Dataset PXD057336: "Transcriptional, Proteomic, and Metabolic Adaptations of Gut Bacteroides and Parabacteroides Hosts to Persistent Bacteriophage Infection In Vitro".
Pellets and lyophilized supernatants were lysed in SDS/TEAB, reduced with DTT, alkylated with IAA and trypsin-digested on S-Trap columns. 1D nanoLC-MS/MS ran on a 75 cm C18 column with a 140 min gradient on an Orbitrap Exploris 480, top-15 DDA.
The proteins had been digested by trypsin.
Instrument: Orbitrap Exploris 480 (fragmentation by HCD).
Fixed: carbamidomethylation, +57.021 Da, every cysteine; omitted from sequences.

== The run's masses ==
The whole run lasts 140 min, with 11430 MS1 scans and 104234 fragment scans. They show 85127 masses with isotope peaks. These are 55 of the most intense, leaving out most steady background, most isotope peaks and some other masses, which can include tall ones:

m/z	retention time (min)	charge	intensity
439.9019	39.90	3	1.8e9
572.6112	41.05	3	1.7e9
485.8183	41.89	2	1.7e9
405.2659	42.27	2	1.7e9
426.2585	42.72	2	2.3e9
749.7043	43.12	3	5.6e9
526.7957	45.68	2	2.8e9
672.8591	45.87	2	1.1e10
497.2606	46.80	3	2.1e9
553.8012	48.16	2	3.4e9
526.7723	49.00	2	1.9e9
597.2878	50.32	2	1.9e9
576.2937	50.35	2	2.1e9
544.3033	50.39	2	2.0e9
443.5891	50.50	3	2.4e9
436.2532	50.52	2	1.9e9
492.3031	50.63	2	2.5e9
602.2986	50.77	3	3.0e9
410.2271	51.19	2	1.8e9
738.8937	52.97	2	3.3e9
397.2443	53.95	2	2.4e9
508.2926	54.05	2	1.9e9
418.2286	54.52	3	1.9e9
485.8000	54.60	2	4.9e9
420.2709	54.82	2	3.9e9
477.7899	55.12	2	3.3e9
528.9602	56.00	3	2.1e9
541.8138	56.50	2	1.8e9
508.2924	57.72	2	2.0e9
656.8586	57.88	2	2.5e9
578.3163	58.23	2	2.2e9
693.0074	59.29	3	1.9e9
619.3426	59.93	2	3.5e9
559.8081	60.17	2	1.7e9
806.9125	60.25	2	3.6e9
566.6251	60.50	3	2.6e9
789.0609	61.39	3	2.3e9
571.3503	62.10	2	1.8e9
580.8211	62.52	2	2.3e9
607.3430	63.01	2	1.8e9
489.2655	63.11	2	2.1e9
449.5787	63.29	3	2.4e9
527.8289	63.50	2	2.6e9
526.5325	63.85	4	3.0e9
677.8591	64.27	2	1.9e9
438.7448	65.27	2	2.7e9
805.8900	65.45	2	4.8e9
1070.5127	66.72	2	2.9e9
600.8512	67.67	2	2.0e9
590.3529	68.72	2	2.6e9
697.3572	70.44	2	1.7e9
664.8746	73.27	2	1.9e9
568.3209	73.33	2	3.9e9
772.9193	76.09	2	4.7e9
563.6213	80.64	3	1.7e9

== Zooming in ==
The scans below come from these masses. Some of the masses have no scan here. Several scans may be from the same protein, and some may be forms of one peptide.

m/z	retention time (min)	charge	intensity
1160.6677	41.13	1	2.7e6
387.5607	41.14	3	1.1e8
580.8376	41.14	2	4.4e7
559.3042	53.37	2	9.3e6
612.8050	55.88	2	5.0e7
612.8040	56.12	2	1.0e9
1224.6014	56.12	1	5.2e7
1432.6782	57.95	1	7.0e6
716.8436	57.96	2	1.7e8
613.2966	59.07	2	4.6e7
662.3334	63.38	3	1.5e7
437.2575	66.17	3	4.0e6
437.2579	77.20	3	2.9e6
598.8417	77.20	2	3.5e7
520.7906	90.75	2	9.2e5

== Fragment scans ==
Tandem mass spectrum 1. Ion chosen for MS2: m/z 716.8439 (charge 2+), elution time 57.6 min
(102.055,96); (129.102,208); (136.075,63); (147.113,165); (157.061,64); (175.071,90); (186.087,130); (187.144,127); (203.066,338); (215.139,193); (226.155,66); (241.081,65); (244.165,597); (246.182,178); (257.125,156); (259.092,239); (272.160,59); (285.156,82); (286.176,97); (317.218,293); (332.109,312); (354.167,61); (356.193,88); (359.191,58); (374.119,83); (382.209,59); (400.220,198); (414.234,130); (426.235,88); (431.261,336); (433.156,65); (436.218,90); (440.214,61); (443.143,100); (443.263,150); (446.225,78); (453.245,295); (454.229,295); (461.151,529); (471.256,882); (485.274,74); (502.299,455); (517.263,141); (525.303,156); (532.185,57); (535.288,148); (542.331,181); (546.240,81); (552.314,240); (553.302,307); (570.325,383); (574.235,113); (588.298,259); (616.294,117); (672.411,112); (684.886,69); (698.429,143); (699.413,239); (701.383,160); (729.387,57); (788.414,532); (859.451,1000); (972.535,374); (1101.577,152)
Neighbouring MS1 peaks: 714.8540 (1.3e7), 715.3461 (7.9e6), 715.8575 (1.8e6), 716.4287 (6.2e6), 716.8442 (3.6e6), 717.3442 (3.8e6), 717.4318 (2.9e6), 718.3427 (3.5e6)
Ranking: {"SDEEIASLAASDPK": "99%"}
Annotated peaks:
(102.055,96) "imm. E"; (129.102,208) "y1-H2O"; (136.075,63) "?"; (147.113,165) "y1"; (157.061,64) "?"; (175.071,90) "a2"; (186.087,130) "?"; (187.144,127) "?"; (203.066,338) "b2"; (215.139,193) "?"; (226.155,66) "y2-H2O"; (241.081,65) "?"; (244.165,597) "y2"; (246.182,178) "?"; (257.125,156) "?"; (259.092,239) "?"; (272.160,59) "int IAS"; (285.156,82) "?"; (286.176,97) "?"; (317.218,293) "?"; (332.109,312) "b3"; (354.167,61) "?"; (356.193,88) "?"; (359.191,58) "y3"; (374.119,83) "int DEE"; (382.209,59) "?"; (400.220,198) "?"; (414.234,130) "?"; (426.235,88) "?"; (431.261,336) "?"; (433.156,65) "a4"; (436.218,90) "?"; (440.214,61) "?"; (443.143,100) "b4-H2O"; (443.263,150) "?"; (446.225,78) "y4"; (453.245,295) "?"; (454.229,295) "?"; (461.151,529) "b4"; (471.256,882) "?"; (485.274,74) "?"; (502.299,455) "?"; (517.263,141) "y5"; (525.303,156) "?"; (532.185,57) "?"; (535.288,148) "?"; (542.331,181) "?"; (546.240,81) "a5"; (552.314,240) "?"; (553.302,307) "?"; (570.325,383) "?"; (574.235,113) "b5"; (588.298,259) "y6"; (616.294,117) "?"; (672.411,112) "?"; (684.886,69) "?"; (698.429,143) "?"; (699.413,239) "?"; (701.383,160) "y7"; (729.387,57) "?"; (788.414,532) "y8"; (859.451,1000) "y9"; (972.535,374) "y10"; (1101.577,152) "y11"

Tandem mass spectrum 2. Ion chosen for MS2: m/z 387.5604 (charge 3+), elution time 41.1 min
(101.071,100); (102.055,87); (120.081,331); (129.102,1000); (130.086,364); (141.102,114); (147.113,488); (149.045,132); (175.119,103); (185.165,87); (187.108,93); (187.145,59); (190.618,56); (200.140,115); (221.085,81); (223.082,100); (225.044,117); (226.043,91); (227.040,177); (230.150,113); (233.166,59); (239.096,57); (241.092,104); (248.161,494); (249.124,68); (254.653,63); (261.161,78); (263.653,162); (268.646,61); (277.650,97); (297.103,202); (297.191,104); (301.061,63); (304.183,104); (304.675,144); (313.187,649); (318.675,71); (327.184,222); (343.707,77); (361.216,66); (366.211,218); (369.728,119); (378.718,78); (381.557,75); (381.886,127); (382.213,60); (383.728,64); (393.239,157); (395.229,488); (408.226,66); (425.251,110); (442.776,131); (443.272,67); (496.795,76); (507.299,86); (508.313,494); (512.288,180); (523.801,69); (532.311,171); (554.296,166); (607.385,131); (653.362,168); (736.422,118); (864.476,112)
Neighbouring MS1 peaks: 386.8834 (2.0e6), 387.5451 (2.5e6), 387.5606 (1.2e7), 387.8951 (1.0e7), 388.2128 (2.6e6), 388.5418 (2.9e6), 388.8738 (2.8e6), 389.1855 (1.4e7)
Ranking: {"PAKQEVIFTK": "99%"}
Annotated peaks:
(101.071,100) "imm. Q"; (102.055,87) "imm. E"; (120.081,331) "imm. F"; (129.102,1000) "y1-H2O"; (130.086,364) "y1-NH3"; (141.102,114) "a2"; (147.113,488) "y1"; (149.045,132) "?"; (175.119,103) "?"; (185.165,87) "?"; (187.108,93) "?"; (187.145,59) "?"; (190.618,56) "?"; (200.140,115) "int AK"; (221.085,81) "?"; (223.082,100) "?"; (225.044,117) "?"; (226.043,91) "?"; (227.040,177) "?"; (230.150,113) "y2-H2O"; (233.166,59) "int IF-CO"; (239.096,57) "?"; (241.092,104) "?"; (248.161,494) "y2"; (249.124,68) "int FT"; (254.653,63) "?"; (261.161,78) "int IF"; (263.653,162) "?"; (268.646,61) "b5-H2O^2"; (277.650,97) "b5^2"; (297.103,202) "?"; (297.191,104) "b3"; (301.061,63) "?"; (304.183,104) "?"; (304.675,144) "?"; (313.187,649) "?"; (318.675,71) "b6-NH3^2"; (327.184,222) "b6^2"; (343.707,77) "?"; (361.216,66) "?"; (366.211,218) "?"; (369.728,119) "?"; (378.718,78) "?"; (381.557,75) "p-H2O^3"; (381.886,127) "p-NH3^3"; (382.213,60) "?"; (383.728,64) "b7^2"; (393.239,157) "?"; (395.229,488) "y3"; (408.226,66) "b4-NH3"; (425.251,110) "b4"; (442.776,131) "?"; (443.272,67) "?"; (496.795,76) "y8^2"; (507.299,86) "?"; (508.313,494) "y4"; (512.288,180) "?"; (523.801,69) "y9-NH3^2"; (532.311,171) "y9^2"; (554.296,166) "b5"; (607.385,131) "y5"; (653.362,168) "b6"; (736.422,118) "y6"; (864.476,112) "y7"

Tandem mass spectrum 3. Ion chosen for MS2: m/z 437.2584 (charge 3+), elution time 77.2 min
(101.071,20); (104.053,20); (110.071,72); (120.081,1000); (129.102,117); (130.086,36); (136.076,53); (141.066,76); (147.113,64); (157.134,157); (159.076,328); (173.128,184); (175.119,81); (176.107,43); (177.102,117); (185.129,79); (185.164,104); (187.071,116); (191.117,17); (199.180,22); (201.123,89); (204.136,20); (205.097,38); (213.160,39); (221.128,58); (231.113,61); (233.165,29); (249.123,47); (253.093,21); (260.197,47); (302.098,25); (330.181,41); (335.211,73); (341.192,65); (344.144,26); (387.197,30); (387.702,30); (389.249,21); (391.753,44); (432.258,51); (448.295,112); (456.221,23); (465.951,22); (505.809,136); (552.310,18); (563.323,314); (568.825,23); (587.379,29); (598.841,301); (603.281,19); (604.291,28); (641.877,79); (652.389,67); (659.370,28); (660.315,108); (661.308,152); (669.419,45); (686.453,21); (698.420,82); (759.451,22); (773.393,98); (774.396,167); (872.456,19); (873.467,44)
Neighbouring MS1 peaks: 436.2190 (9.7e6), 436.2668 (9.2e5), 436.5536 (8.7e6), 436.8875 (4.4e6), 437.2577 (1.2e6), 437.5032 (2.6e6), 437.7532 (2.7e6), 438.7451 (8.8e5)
Ranking: {"LADDILPQLRR": "99%"}
Annotated peaks:
(101.071,20) "imm. Q"; (104.053,20) "?"; (110.071,72) "?"; (120.081,1000) "?"; (129.102,117) "?"; (130.086,36) "?"; (136.076,53) "?"; (141.066,76) "?"; (147.113,64) "?"; (157.134,157) "a2"; (159.076,328) "?"; (173.128,184) "?"; (175.119,81) "y1"; (176.107,43) "?"; (177.102,117) "?"; (185.129,79) "b2"; (185.164,104) "?"; (187.071,116) "?"; (191.117,17) "?"; (199.180,22) "?"; (201.123,89) "?"; (204.136,20) "?"; (205.097,38) "?"; (213.160,39) "?"; (221.128,58) "?"; (231.113,61) "?"; (233.165,29) "?"; (249.123,47) "?"; (253.093,21) "?"; (260.197,47) "?"; (302.098,25) "int ADD"; (330.181,41) "?"; (335.211,73) "y5^2"; (341.192,65) "?"; (344.144,26) "int DDI"; (387.197,30) "?"; (387.702,30) "?"; (389.249,21) "?"; (391.753,44) "y6^2"; (432.258,51) "?"; (448.295,112) "y7^2"; (456.221,23) "?"; (465.951,22) "?"; (505.809,136) "y8^2"; (552.310,18) "?"; (563.323,314) "y9^2"; (568.825,23) "?"; (587.379,29) "?"; (598.841,301) "y10^2"; (603.281,19) "?"; (604.291,28) "?"; (641.877,79) "?"; (652.389,67) "y5-NH3"; (659.370,28) "?"; (660.315,108) "?"; (661.308,152) "?"; (669.419,45) "y5"; (686.453,21) "?"; (698.420,82) "?"; (759.451,22) "?"; (773.393,98) "?"; (774.396,167) "?"; (872.456,19) "?"; (873.467,44) "?"

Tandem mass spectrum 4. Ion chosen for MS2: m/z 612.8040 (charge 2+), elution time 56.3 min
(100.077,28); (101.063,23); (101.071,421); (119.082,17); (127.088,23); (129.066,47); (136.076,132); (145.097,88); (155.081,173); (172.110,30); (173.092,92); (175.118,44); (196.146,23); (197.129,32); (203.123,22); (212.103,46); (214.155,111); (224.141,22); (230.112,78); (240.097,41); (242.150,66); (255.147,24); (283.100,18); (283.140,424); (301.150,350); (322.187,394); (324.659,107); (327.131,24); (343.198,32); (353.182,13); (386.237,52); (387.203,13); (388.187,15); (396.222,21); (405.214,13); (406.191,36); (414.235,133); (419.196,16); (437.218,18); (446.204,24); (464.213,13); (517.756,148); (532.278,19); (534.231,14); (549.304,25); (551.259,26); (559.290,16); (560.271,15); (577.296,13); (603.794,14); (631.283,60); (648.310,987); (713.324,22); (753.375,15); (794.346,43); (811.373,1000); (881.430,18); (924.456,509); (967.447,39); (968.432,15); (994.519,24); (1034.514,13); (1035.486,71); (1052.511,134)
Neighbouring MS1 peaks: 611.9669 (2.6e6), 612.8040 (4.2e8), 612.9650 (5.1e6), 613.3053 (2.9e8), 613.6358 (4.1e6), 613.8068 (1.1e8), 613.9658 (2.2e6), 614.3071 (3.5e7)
Ranking: {"ATQIYPNDFR": "99%"}
Annotated peaks:
(100.077,28) "?"; (101.063,23) "?"; (101.071,421) "imm. Q"; (119.082,17) "?"; (127.088,23) "?"; (129.066,47) "?"; (136.076,132) "imm. Y"; (145.097,88) "a2"; (155.081,173) "b2-H2O"; (172.110,30) "?"; (173.092,92) "b2"; (175.118,44) "y1"; (196.146,23) "?"; (197.129,32) "?"; (203.123,22) "?"; (212.103,46) "int PN"; (214.155,111) "int QI-CO"; (224.141,22) "?"; (230.112,78) "int TQ"; (240.097,41) "?"; (242.150,66) "int QI"; (255.147,24) "?"; (283.100,18) "?"; (283.140,424) "b3-H2O"; (301.150,350) "b3"; (322.187,394) "y2"; (324.659,107) "y5^2"; (327.131,24) "int PND"; (343.198,32) "int TQI"; (353.182,13) "?"; (386.237,52) "a4"; (387.203,13) "?"; (388.187,15) "?"; (396.222,21) "b4-H2O"; (405.214,13) "int QIY"; (406.191,36) "y6^2"; (414.235,133) "b4"; (419.196,16) "?"; (437.218,18) "y3"; (446.204,24) "?"; (464.213,13) "?"; (517.756,148) "y8-H2O^2"; (532.278,19) "?"; (534.231,14) "y4-NH3"; (549.304,25) "a5"; (551.259,26) "y4"; (559.290,16) "b5-H2O"; (560.271,15) "b5-NH3"; (577.296,13) "b5"; (603.794,14) "p-H2O^2"; (631.283,60) "y5-NH3"; (648.310,987) "y5"; (713.324,22) "?"; (753.375,15) "?"; (794.346,43) "y6-NH3"; (811.373,1000) "y6"; (881.430,18) "?"; (924.456,509) "y7"; (967.447,39) "?"; (968.432,15) "?"; (994.519,24) "?"; (1034.514,13) "y8-H2O"; (1035.486,71) "y8-NH3"; (1052.511,134) "y8"

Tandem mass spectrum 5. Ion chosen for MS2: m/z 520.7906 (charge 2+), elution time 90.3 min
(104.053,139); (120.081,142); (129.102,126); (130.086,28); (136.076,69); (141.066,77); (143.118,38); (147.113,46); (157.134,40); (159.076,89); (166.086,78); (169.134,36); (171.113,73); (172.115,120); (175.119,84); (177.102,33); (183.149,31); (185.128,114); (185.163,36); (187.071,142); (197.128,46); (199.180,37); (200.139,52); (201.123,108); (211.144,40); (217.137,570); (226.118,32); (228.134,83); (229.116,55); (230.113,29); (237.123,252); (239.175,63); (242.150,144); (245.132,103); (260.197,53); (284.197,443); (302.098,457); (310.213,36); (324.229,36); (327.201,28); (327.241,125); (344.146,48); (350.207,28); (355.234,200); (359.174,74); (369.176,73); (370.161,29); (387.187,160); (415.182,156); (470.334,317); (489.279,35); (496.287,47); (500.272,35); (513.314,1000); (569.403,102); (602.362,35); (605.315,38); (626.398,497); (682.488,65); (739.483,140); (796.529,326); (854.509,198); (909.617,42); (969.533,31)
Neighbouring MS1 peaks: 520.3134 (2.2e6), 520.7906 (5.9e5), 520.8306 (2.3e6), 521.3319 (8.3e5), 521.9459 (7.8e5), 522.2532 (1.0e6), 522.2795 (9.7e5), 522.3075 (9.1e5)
Ranking: {"ADDILPQLR": "99%"}
Annotated peaks:
(104.053,139) "?"; (120.081,142) "?"; (129.102,126) "?"; (130.086,28) "?"; (136.076,69) "?"; (141.066,77) "?"; (143.118,38) "?"; (147.113,46) "?"; (157.134,40) "?"; (159.076,89) "a2"; (166.086,78) "?"; (169.134,36) "?"; (171.113,73) "?"; (172.115,120) "?"; (175.119,84) "y1"; (177.102,33) "?"; (183.149,31) "?"; (185.128,114) "?"; (185.163,36) "?"; (187.071,142) "b2"; (197.128,46) "?"; (199.180,37) "?"; (200.139,52) "?"; (201.123,108) "?"; (211.144,40) "?"; (217.137,570) "?"; (226.118,32) "?"; (228.134,83) "?"; (229.116,55) "?"; (230.113,29) "?"; (237.123,252) "?"; (239.175,63) "?"; (242.150,144) "?"; (245.132,103) "?"; (260.197,53) "?"; (284.197,443) "?"; (302.098,457) "b3"; (310.213,36) "?"; (324.229,36) "int ILP"; (327.201,28) "?"; (327.241,125) "?"; (344.146,48) "int DDI"; (350.207,28) "?"; (355.234,200) "?"; (359.174,74) "?"; (369.176,73) "?"; (370.161,29) "?"; (387.187,160) "a4"; (415.182,156) "b4"; (470.334,317) "?"; (489.279,35) "?"; (496.287,47) "y4-NH3"; (500.272,35) "?"; (513.314,1000) "y4"; (569.403,102) "?"; (602.362,35) "?"; (605.315,38) "?"; (626.398,497) "y5"; (682.488,65) "?"; (739.483,140) "y6"; (796.529,326) "?"; (854.509,198) "y7"; (909.617,42) "?"; (969.533,31) "y8"

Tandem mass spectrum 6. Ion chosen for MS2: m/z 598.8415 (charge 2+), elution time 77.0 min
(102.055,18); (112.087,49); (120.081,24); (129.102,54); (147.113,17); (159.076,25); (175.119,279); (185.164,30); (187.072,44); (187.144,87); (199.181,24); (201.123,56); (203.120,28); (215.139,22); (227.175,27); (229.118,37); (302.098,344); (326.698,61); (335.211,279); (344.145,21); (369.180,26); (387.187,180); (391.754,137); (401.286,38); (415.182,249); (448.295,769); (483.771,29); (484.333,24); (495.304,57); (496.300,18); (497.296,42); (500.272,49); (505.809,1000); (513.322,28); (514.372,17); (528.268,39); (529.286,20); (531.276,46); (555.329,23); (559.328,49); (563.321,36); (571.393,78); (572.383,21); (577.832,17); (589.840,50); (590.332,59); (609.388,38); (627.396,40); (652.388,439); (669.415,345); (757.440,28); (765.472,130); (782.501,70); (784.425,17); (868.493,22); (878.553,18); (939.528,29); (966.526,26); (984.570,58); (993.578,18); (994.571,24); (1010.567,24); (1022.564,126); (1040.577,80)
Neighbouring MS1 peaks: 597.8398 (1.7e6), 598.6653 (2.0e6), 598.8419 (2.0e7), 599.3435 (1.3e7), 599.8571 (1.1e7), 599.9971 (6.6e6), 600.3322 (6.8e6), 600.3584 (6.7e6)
Against scan 3, this peptide measures about 113.08 Da lighter. The two peak together, so the shorter may have broken off the longer in the ion source. The peaks in common include that scan's y1, y5, y5^2, y6^2, y7^2, y8^2 and y9^2.
Ranking: {"ADDILPQLRR": "99%"}
Annotated peaks:
(102.055,18) "?"; (112.087,49) "imm. R-NH3"; (120.081,24) "?"; (129.102,54) "?"; (147.113,17) "?"; (159.076,25) "a2"; (175.119,279) "y1"; (185.164,30) "?"; (187.072,44) "b2"; (187.144,87) "?"; (199.181,24) "int IL-CO"; (201.123,56) "int DI-CO"; (203.120,28) "?"; (215.139,22) "?"; (227.175,27) "int IL"; (229.118,37) "int DI"; (302.098,344) "b3"; (326.698,61) "y5-NH3^2"; (335.211,279) "y5^2"; (344.145,21) "int DDI"; (369.180,26) "?"; (387.187,180) "a4"; (391.754,137) "y6^2"; (401.286,38) "?"; (415.182,249) "b4"; (448.295,769) "y7^2"; (483.771,29) "?"; (484.333,24) "?"; (495.304,57) "int PQLR"; (496.300,18) "?"; (497.296,42) "y8-NH3^2"; (500.272,49) "a5"; (505.809,1000) "y8^2"; (513.322,28) "?"; (514.372,17) "?"; (528.268,39) "b5"; (529.286,20) "?"; (531.276,46) "?"; (555.329,23) "?"; (559.328,49) "?"; (563.321,36) "y9^2"; (571.393,78) "?"; (572.383,21) "?"; (577.832,17) "?"; (589.840,50) "p-H2O^2"; (590.332,59) "p-NH3^2"; (609.388,38) "?"; (627.396,40) "?"; (652.388,439) "y5-NH3"; (669.415,345) "y5"; (757.440,28) "?"; (765.472,130) "y6-NH3"; (782.501,70) "y6"; (784.425,17) "?"; (868.493,22) "?"; (878.553,18) "y7-NH3"; (939.528,29) "?"; (966.526,26) "?"; (984.570,58) "?"; (993.578,18) "y8-NH3"; (994.571,24) "a9"; (1010.567,24) "?"; (1022.564,126) "b9"; (1040.577,80) "?"

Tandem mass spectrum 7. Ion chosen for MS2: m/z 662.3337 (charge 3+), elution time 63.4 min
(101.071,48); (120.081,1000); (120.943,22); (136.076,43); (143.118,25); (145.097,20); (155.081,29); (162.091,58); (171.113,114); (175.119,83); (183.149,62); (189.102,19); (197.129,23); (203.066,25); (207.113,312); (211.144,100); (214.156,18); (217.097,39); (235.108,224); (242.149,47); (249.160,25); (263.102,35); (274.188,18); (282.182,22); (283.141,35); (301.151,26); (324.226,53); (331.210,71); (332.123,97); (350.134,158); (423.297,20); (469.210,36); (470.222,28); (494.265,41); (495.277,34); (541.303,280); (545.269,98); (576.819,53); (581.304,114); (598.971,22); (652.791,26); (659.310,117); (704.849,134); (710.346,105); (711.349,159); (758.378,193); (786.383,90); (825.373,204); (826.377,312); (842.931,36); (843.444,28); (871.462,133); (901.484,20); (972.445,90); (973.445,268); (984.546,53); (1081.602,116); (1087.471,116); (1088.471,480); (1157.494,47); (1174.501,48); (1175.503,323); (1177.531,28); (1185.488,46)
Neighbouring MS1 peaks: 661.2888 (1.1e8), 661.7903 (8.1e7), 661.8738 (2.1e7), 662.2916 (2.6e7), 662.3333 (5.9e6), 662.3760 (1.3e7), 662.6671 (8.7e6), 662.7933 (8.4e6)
Against scan 4, this peptide measures about 760.39 Da heavier. Recurring here: scan 4's b3. Moved by the same mass, divided by the ion's charge: that scan's y5^2 to 704.849 (y12^2 here), y6^2 to 786.383 (y13^2 here).
Ranking: {"ATQIYPNDFRAYNNLGK": "60%"}
Annotated peaks:
(101.071,48) "imm. Q"; (120.081,1000) "imm. F"; (120.943,22) "?"; (136.076,43) "imm. Y"; (143.118,25) "?"; (145.097,20) "a2"; (155.081,29) "b2-H2O"; (162.091,58) "?"; (171.113,114) "?"; (175.119,83) "?"; (183.149,62) "?"; (189.102,19) "?"; (197.129,23) "?"; (203.066,25) "?"; (207.113,312) "?"; (211.144,100) "?"; (214.156,18) "?"; (217.097,39) "?"; (235.108,224) "?"; (242.149,47) "?"; (249.160,25) "?"; (263.102,35) "?"; (274.188,18) "?"; (282.182,22) "?"; (283.141,35) "b3-H2O"; (301.151,26) "b3"; (324.226,53) "?"; (331.210,71) "?"; (332.123,97) "?"; (350.134,158) "?"; (423.297,20) "?"; (469.210,36) "?"; (470.222,28) "?"; (494.265,41) "?"; (495.277,34) "?"; (541.303,280) "?"; (545.269,98) "?"; (576.819,53) "?"; (581.304,114) "?"; (598.971,22) "?"; (652.791,26) "?"; (659.310,117) "?"; (704.849,134) "y12^2"; (710.346,105) "?"; (711.349,159) "?"; (758.378,193) "?"; (786.383,90) "y13^2"; (825.373,204) "?"; (826.377,312) "b14-NH3^2"; (842.931,36) "y14^2"; (843.444,28) "?"; (871.462,133) "?"; (901.484,20) "?"; (972.445,90) "?"; (973.445,268) "?"; (984.546,53) "?"; (1081.602,116) "?"; (1087.471,116) "?"; (1088.471,480) "?"; (1157.494,47) "?"; (1174.501,48) "?"; (1175.503,323) "?"; (1177.531,28) "?"; (1185.488,46) "?"
Probably co-isolated: FSDFDESYGVR/2 at m/z 661.29, with y1 (175.119), b2 (235.108), y2 (274.188), y3 (331.210), b3 (350.134), y5 (581.304), y6 (710.346), y7 (825.373), y8 (972.445), y9 (1087.471), y10 (1174.501)

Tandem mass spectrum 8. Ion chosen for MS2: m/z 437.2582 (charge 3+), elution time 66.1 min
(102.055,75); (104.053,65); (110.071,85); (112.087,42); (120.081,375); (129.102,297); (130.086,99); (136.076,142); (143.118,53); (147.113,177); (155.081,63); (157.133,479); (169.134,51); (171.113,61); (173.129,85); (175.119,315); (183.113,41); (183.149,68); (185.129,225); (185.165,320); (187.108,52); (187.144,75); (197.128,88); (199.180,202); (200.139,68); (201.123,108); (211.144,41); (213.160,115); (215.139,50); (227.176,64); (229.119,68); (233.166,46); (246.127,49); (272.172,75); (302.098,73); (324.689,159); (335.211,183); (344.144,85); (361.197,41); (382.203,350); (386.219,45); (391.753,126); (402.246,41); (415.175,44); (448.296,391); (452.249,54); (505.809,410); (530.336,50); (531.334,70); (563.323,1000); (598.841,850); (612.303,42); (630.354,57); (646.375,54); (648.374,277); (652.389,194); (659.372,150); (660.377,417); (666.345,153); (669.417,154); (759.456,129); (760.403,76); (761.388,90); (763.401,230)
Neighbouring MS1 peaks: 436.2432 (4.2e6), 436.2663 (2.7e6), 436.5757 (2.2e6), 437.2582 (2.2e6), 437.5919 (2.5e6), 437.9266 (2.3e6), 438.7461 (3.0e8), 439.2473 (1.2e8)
The same precursor as scan 3, but 11 min earlier. The peaks in common include that scan's y1, y5, y5^2, y6^2, y7^2, y8^2, y9^2 and y10^2.
Ranking: {"LADDILPQLRR": "99%"}
Annotated peaks:
(102.055,75) "?"; (104.053,65) "?"; (110.071,85) "?"; (112.087,42) "imm. R-NH3"; (120.081,375) "?"; (129.102,297) "?"; (130.086,99) "?"; (136.076,142) "?"; (143.118,53) "?"; (147.113,177) "?"; (155.081,63) "?"; (157.133,479) "a2"; (169.134,51) "?"; (171.113,61) "?"; (173.129,85) "?"; (175.119,315) "y1"; (183.113,41) "?"; (183.149,68) "int LP-CO"; (185.129,225) "b2"; (185.165,320) "?"; (187.108,52) "?"; (187.144,75) "?"; (197.128,88) "?"; (199.180,202) "int IL-CO"; (200.139,68) "?"; (201.123,108) "int DI-CO"; (211.144,41) "int LP"; (213.160,115) "?"; (215.139,50) "?"; (227.176,64) "int IL"; (229.119,68) "int DI"; (233.166,46) "?"; (246.127,49) "?"; (272.172,75) "?"; (302.098,73) "int ADD"; (324.689,159) "?"; (335.211,183) "y5^2"; (344.144,85) "int DDI"; (361.197,41) "?"; (382.203,350) "?"; (386.219,45) "?"; (391.753,126) "y6^2"; (402.246,41) "?"; (415.175,44) "?"; (448.296,391) "y7^2"; (452.249,54) "?"; (505.809,410) "y8^2"; (530.336,50) "?"; (531.334,70) "?"; (563.323,1000) "y9^2"; (598.841,850) "y10^2"; (612.303,42) "?"; (630.354,57) "?"; (646.375,54) "?"; (648.374,277) "?"; (652.389,194) "y5-NH3"; (659.372,150) "?"; (660.377,417) "?"; (666.345,153) "?"; (669.417,154) "y5"; (759.456,129) "?"; (760.403,76) "?"; (761.388,90) "?"; (763.401,230) "?"

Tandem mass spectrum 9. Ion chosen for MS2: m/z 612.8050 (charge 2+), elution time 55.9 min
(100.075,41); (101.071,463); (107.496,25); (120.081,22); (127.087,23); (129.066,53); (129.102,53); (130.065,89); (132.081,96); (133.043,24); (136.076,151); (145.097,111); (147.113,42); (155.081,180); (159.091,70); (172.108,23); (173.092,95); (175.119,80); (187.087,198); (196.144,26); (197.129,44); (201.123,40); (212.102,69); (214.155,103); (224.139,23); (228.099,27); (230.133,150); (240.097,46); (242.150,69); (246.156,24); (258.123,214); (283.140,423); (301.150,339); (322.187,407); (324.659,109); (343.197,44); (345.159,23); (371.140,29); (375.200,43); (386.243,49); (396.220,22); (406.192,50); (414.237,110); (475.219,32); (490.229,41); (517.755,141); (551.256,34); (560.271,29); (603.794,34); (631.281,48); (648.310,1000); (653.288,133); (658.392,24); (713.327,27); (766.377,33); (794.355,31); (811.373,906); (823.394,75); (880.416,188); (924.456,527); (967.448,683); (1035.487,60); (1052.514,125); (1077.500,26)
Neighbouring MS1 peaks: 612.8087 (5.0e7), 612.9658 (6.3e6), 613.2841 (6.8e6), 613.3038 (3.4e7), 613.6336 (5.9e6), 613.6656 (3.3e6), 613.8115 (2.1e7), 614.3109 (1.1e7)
Same precursor as scan 4 and at about the same time. Recurring here: that scan's y2, y4, y5, y5^2, y6, y6^2, y7 and y8.
Ranking: {"ATQIYPNDFR": "99%"}
Annotated peaks:
(100.075,41) "?"; (101.071,463) "imm. Q"; (107.496,25) "?"; (120.081,22) "imm. F"; (127.087,23) "?"; (129.066,53) "?"; (129.102,53) "?"; (130.065,89) "?"; (132.081,96) "?"; (133.043,24) "?"; (136.076,151) "imm. Y"; (145.097,111) "a2"; (147.113,42) "?"; (155.081,180) "b2-H2O"; (159.091,70) "?"; (172.108,23) "?"; (173.092,95) "b2"; (175.119,80) "y1"; (187.087,198) "?"; (196.144,26) "?"; (197.129,44) "?"; (201.123,40) "?"; (212.102,69) "int PN"; (214.155,103) "int QI-CO"; (224.139,23) "?"; (228.099,27) "?"; (230.133,150) "?"; (240.097,46) "?"; (242.150,69) "int QI"; (246.156,24) "?"; (258.123,214) "?"; (283.140,423) "b3-H2O"; (301.150,339) "b3"; (322.187,407) "y2"; (324.659,109) "y5^2"; (343.197,44) "int TQI"; (345.159,23) "?"; (371.140,29) "?"; (375.200,43) "?"; (386.243,49) "?"; (396.220,22) "b4-H2O"; (406.192,50) "y6^2"; (414.237,110) "b4"; (475.219,32) "?"; (490.229,41) "?"; (517.755,141) "y8-H2O^2"; (551.256,34) "y4"; (560.271,29) "b5-NH3"; (603.794,34) "p-H2O^2"; (631.281,48) "y5-NH3"; (648.310,1000) "y5"; (653.288,133) "?"; (658.392,24) "?"; (713.327,27) "?"; (766.377,33) "?"; (794.355,31) "?"; (811.373,906) "y6"; (823.394,75) "?"; (880.416,188) "?"; (924.456,527) "y7"; (967.448,683) "?"; (1035.487,60) "y8-NH3"; (1052.514,125) "y8"; (1077.500,26) "?"
Probably co-isolated: AWSGGIYDEAR/2 at m/z 612.78, with y2 (246.156), b2 (258.123), y3 (375.200), y4 (490.229), y5 (653.288), y6 (766.377), y7 (823.394), y8 (880.416), y9 (967.448)

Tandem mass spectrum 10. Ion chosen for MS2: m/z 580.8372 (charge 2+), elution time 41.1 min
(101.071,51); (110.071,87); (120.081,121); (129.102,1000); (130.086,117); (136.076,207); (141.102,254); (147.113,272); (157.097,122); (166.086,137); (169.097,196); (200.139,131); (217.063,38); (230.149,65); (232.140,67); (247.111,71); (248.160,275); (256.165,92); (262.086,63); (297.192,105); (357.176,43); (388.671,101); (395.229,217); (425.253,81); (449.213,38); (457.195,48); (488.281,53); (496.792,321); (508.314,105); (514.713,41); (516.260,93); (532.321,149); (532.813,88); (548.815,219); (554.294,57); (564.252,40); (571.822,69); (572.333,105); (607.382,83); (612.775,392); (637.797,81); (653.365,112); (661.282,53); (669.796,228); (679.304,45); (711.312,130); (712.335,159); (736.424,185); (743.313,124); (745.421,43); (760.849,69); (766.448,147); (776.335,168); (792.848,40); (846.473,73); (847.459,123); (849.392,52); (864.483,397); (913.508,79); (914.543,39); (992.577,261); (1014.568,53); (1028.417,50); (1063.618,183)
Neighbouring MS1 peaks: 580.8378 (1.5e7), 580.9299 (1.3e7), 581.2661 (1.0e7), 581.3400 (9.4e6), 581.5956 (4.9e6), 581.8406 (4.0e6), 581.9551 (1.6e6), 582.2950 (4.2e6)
Same neutral mass as scan 2, at another charge and at about the same time. Shared peaks include that scan's y1, y2, y3, y4, y5, y6, y7 and y8^2.
Ranking: {"PAKQEVIFTK": "99%"}
Annotated peaks:
(101.071,51) "imm. Q"; (110.071,87) "?"; (120.081,121) "imm. F"; (129.102,1000) "y1-H2O"; (130.086,117) "y1-NH3"; (136.076,207) "?"; (141.102,254) "a2"; (147.113,272) "y1"; (157.097,122) "?"; (166.086,137) "?"; (169.097,196) "b2"; (200.139,131) "int AK"; (217.063,38) "?"; (230.149,65) "y2-H2O"; (232.140,67) "?"; (247.111,71) "?"; (248.160,275) "y2"; (256.165,92) "?"; (262.086,63) "?"; (297.192,105) "b3"; (357.176,43) "int QEV"; (388.671,101) "?"; (395.229,217) "y3"; (425.253,81) "b4"; (449.213,38) "?"; (457.195,48) "?"; (488.281,53) "y8-NH3^2"; (496.792,321) "y8^2"; (508.314,105) "y4"; (514.713,41) "?"; (516.260,93) "?"; (532.321,149) "?"; (532.813,88) "?"; (548.815,219) "?"; (554.294,57) "b5"; (564.252,40) "?"; (571.822,69) "?"; (572.333,105) "?"; (607.382,83) "y5"; (612.775,392) "?"; (637.797,81) "?"; (653.365,112) "b6"; (661.282,53) "?"; (669.796,228) "?"; (679.304,45) "?"; (711.312,130) "?"; (712.335,159) "?"; (736.424,185) "y6"; (743.313,124) "?"; (745.421,43) "?"; (760.849,69) "?"; (766.448,147) "b7"; (776.335,168) "?"; (792.848,40) "?"; (846.473,73) "y7-H2O"; (847.459,123) "y7-NH3"; (849.392,52) "?"; (864.483,397) "y7"; (913.508,79) "b8"; (914.543,39) "?"; (992.577,261) "y8"; (1014.568,53) "b9"; (1028.417,50) "?"; (1063.618,183) "y9"

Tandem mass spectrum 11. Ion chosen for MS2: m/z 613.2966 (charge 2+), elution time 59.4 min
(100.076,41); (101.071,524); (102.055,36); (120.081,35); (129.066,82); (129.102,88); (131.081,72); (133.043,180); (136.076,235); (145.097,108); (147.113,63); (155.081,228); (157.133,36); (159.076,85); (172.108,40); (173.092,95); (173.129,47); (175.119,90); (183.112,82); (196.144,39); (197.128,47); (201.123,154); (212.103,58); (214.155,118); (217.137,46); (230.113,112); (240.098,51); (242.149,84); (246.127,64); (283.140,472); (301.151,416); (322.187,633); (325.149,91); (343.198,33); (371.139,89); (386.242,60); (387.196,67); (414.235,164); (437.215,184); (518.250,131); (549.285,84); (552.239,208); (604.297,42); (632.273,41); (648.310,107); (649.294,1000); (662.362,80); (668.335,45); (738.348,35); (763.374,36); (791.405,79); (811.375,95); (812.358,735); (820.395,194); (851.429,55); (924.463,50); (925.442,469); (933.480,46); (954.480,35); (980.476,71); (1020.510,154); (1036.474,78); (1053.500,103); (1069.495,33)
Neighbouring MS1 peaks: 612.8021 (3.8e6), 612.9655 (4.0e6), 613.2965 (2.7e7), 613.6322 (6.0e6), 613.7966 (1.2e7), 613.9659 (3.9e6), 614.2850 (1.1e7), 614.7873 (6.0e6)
Against scan 9, the neutral mass is about 0.98 Da heavier. Shared peaks include that scan's b2, b3, b4, y1 and y2. Moved by the same mass, divided by the ion's charge: scan 9's y4 to 552.239, y5 to 649.294, y5^2 to 325.149, y6 to 812.358, y7 to 925.442.
Ranking: {"ATQIYPN(+0.98)DFR": "99%"}
Annotated peaks:
(100.076,41) "?"; (101.071,524) "imm. Q"; (102.055,36) "?"; (120.081,35) "imm. F"; (129.066,82) "?"; (129.102,88) "?"; (131.081,72) "?"; (133.043,180) "?"; (136.076,235) "imm. Y"; (145.097,108) "a2"; (147.113,63) "?"; (155.081,228) "b2-H2O"; (157.133,36) "?"; (159.076,85) "?"; (172.108,40) "?"; (173.092,95) "b2"; (173.129,47) "?"; (175.119,90) "y1"; (183.112,82) "?"; (196.144,39) "?"; (197.128,47) "?"; (201.123,154) "?"; (212.103,58) "int TQ-H2O"; (214.155,118) "int QI-CO"; (217.137,46) "?"; (230.113,112) "int TQ"; (240.098,51) "?"; (242.149,84) "int QI"; (246.127,64) "?"; (283.140,472) "b3-H2O"; (301.151,416) "b3"; (322.187,633) "y2"; (325.149,91) "y5^2"; (343.198,33) "int TQI"; (371.139,89) "?"; (386.242,60) "a4"; (387.196,67) "?"; (414.235,164) "b4"; (437.215,184) "y3"; (518.250,131) "y8-H2O^2"; (549.285,84) "?"; (552.239,208) "y4"; (604.297,42) "p-H2O^2"; (632.273,41) "y5-NH3"; (648.310,107) "?"; (649.294,1000) "y5"; (662.362,80) "?"; (668.335,45) "?"; (738.348,35) "?"; (763.374,36) "?"; (791.405,79) "?"; (811.375,95) "?"; (812.358,735) "y6"; (820.395,194) "?"; (851.429,55) "?"; (924.463,50) "?"; (925.442,469) "y7"; (933.480,46) "?"; (954.480,35) "?"; (980.476,71) "?"; (1020.510,154) "?"; (1036.474,78) "y8-NH3"; (1053.500,103) "y8"; (1069.495,33) "?"

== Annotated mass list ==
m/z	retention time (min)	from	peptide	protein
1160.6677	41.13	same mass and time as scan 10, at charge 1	PAKQEVIFTK	Tetratricopeptide repeat protein (A0A412P5Y6)
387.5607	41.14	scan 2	PAKQEVIFTK	Tetratricopeptide repeat protein (A0A412P5Y6)
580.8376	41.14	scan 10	PAKQEVIFTK	Tetratricopeptide repeat protein (A0A412P5Y6)
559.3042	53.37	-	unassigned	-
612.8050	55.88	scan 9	ATQIYPNDFR	Tetratricopeptide repeat protein (A0A412P5Y6)
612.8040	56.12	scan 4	ATQIYPNDFR	Tetratricopeptide repeat protein (A0A412P5Y6)
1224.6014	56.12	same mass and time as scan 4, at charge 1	ATQIYPNDFR	Tetratricopeptide repeat protein (A0A412P5Y6)
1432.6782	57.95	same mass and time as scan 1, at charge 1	SDEEIASLAASDPK	Tetratricopeptide repeat protein (A0A412P5Y6)
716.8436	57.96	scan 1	SDEEIASLAASDPK	Tetratricopeptide repeat protein (A0A412P5Y6)
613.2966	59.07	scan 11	ATQIYPN(+0.98)DFR	Tetratricopeptide repeat protein (A0A412P5Y6)
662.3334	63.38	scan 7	ATQIYPNDFRAYNNLGK (uncertain)	Tetratricopeptide repeat protein (A0A412P5Y6), if the peptide is right
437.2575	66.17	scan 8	LADDILPQLRR	Tetratricopeptide repeat protein (A0A412P5Y6)
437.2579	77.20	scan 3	LADDILPQLRR	Tetratricopeptide repeat protein (A0A412P5Y6)
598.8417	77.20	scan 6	ADDILPQLRR	Tetratricopeptide repeat protein (A0A412P5Y6)
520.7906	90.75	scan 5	ADDILPQLR	Tetratricopeptide repeat protein (A0A412P5Y6)

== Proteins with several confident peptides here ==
- Scans 1, 2, 3, 4, 5, 6, 8, 9, 10 and 11: 6 peptides of Tetratricopeptide repeat protein (DWX27_16610, A0A412P5Y6, Bacteroides intestinalis). These scans cover residues 316-326, 339-352 and 369-388 of its 563 residues. Scan 7 may belong here too.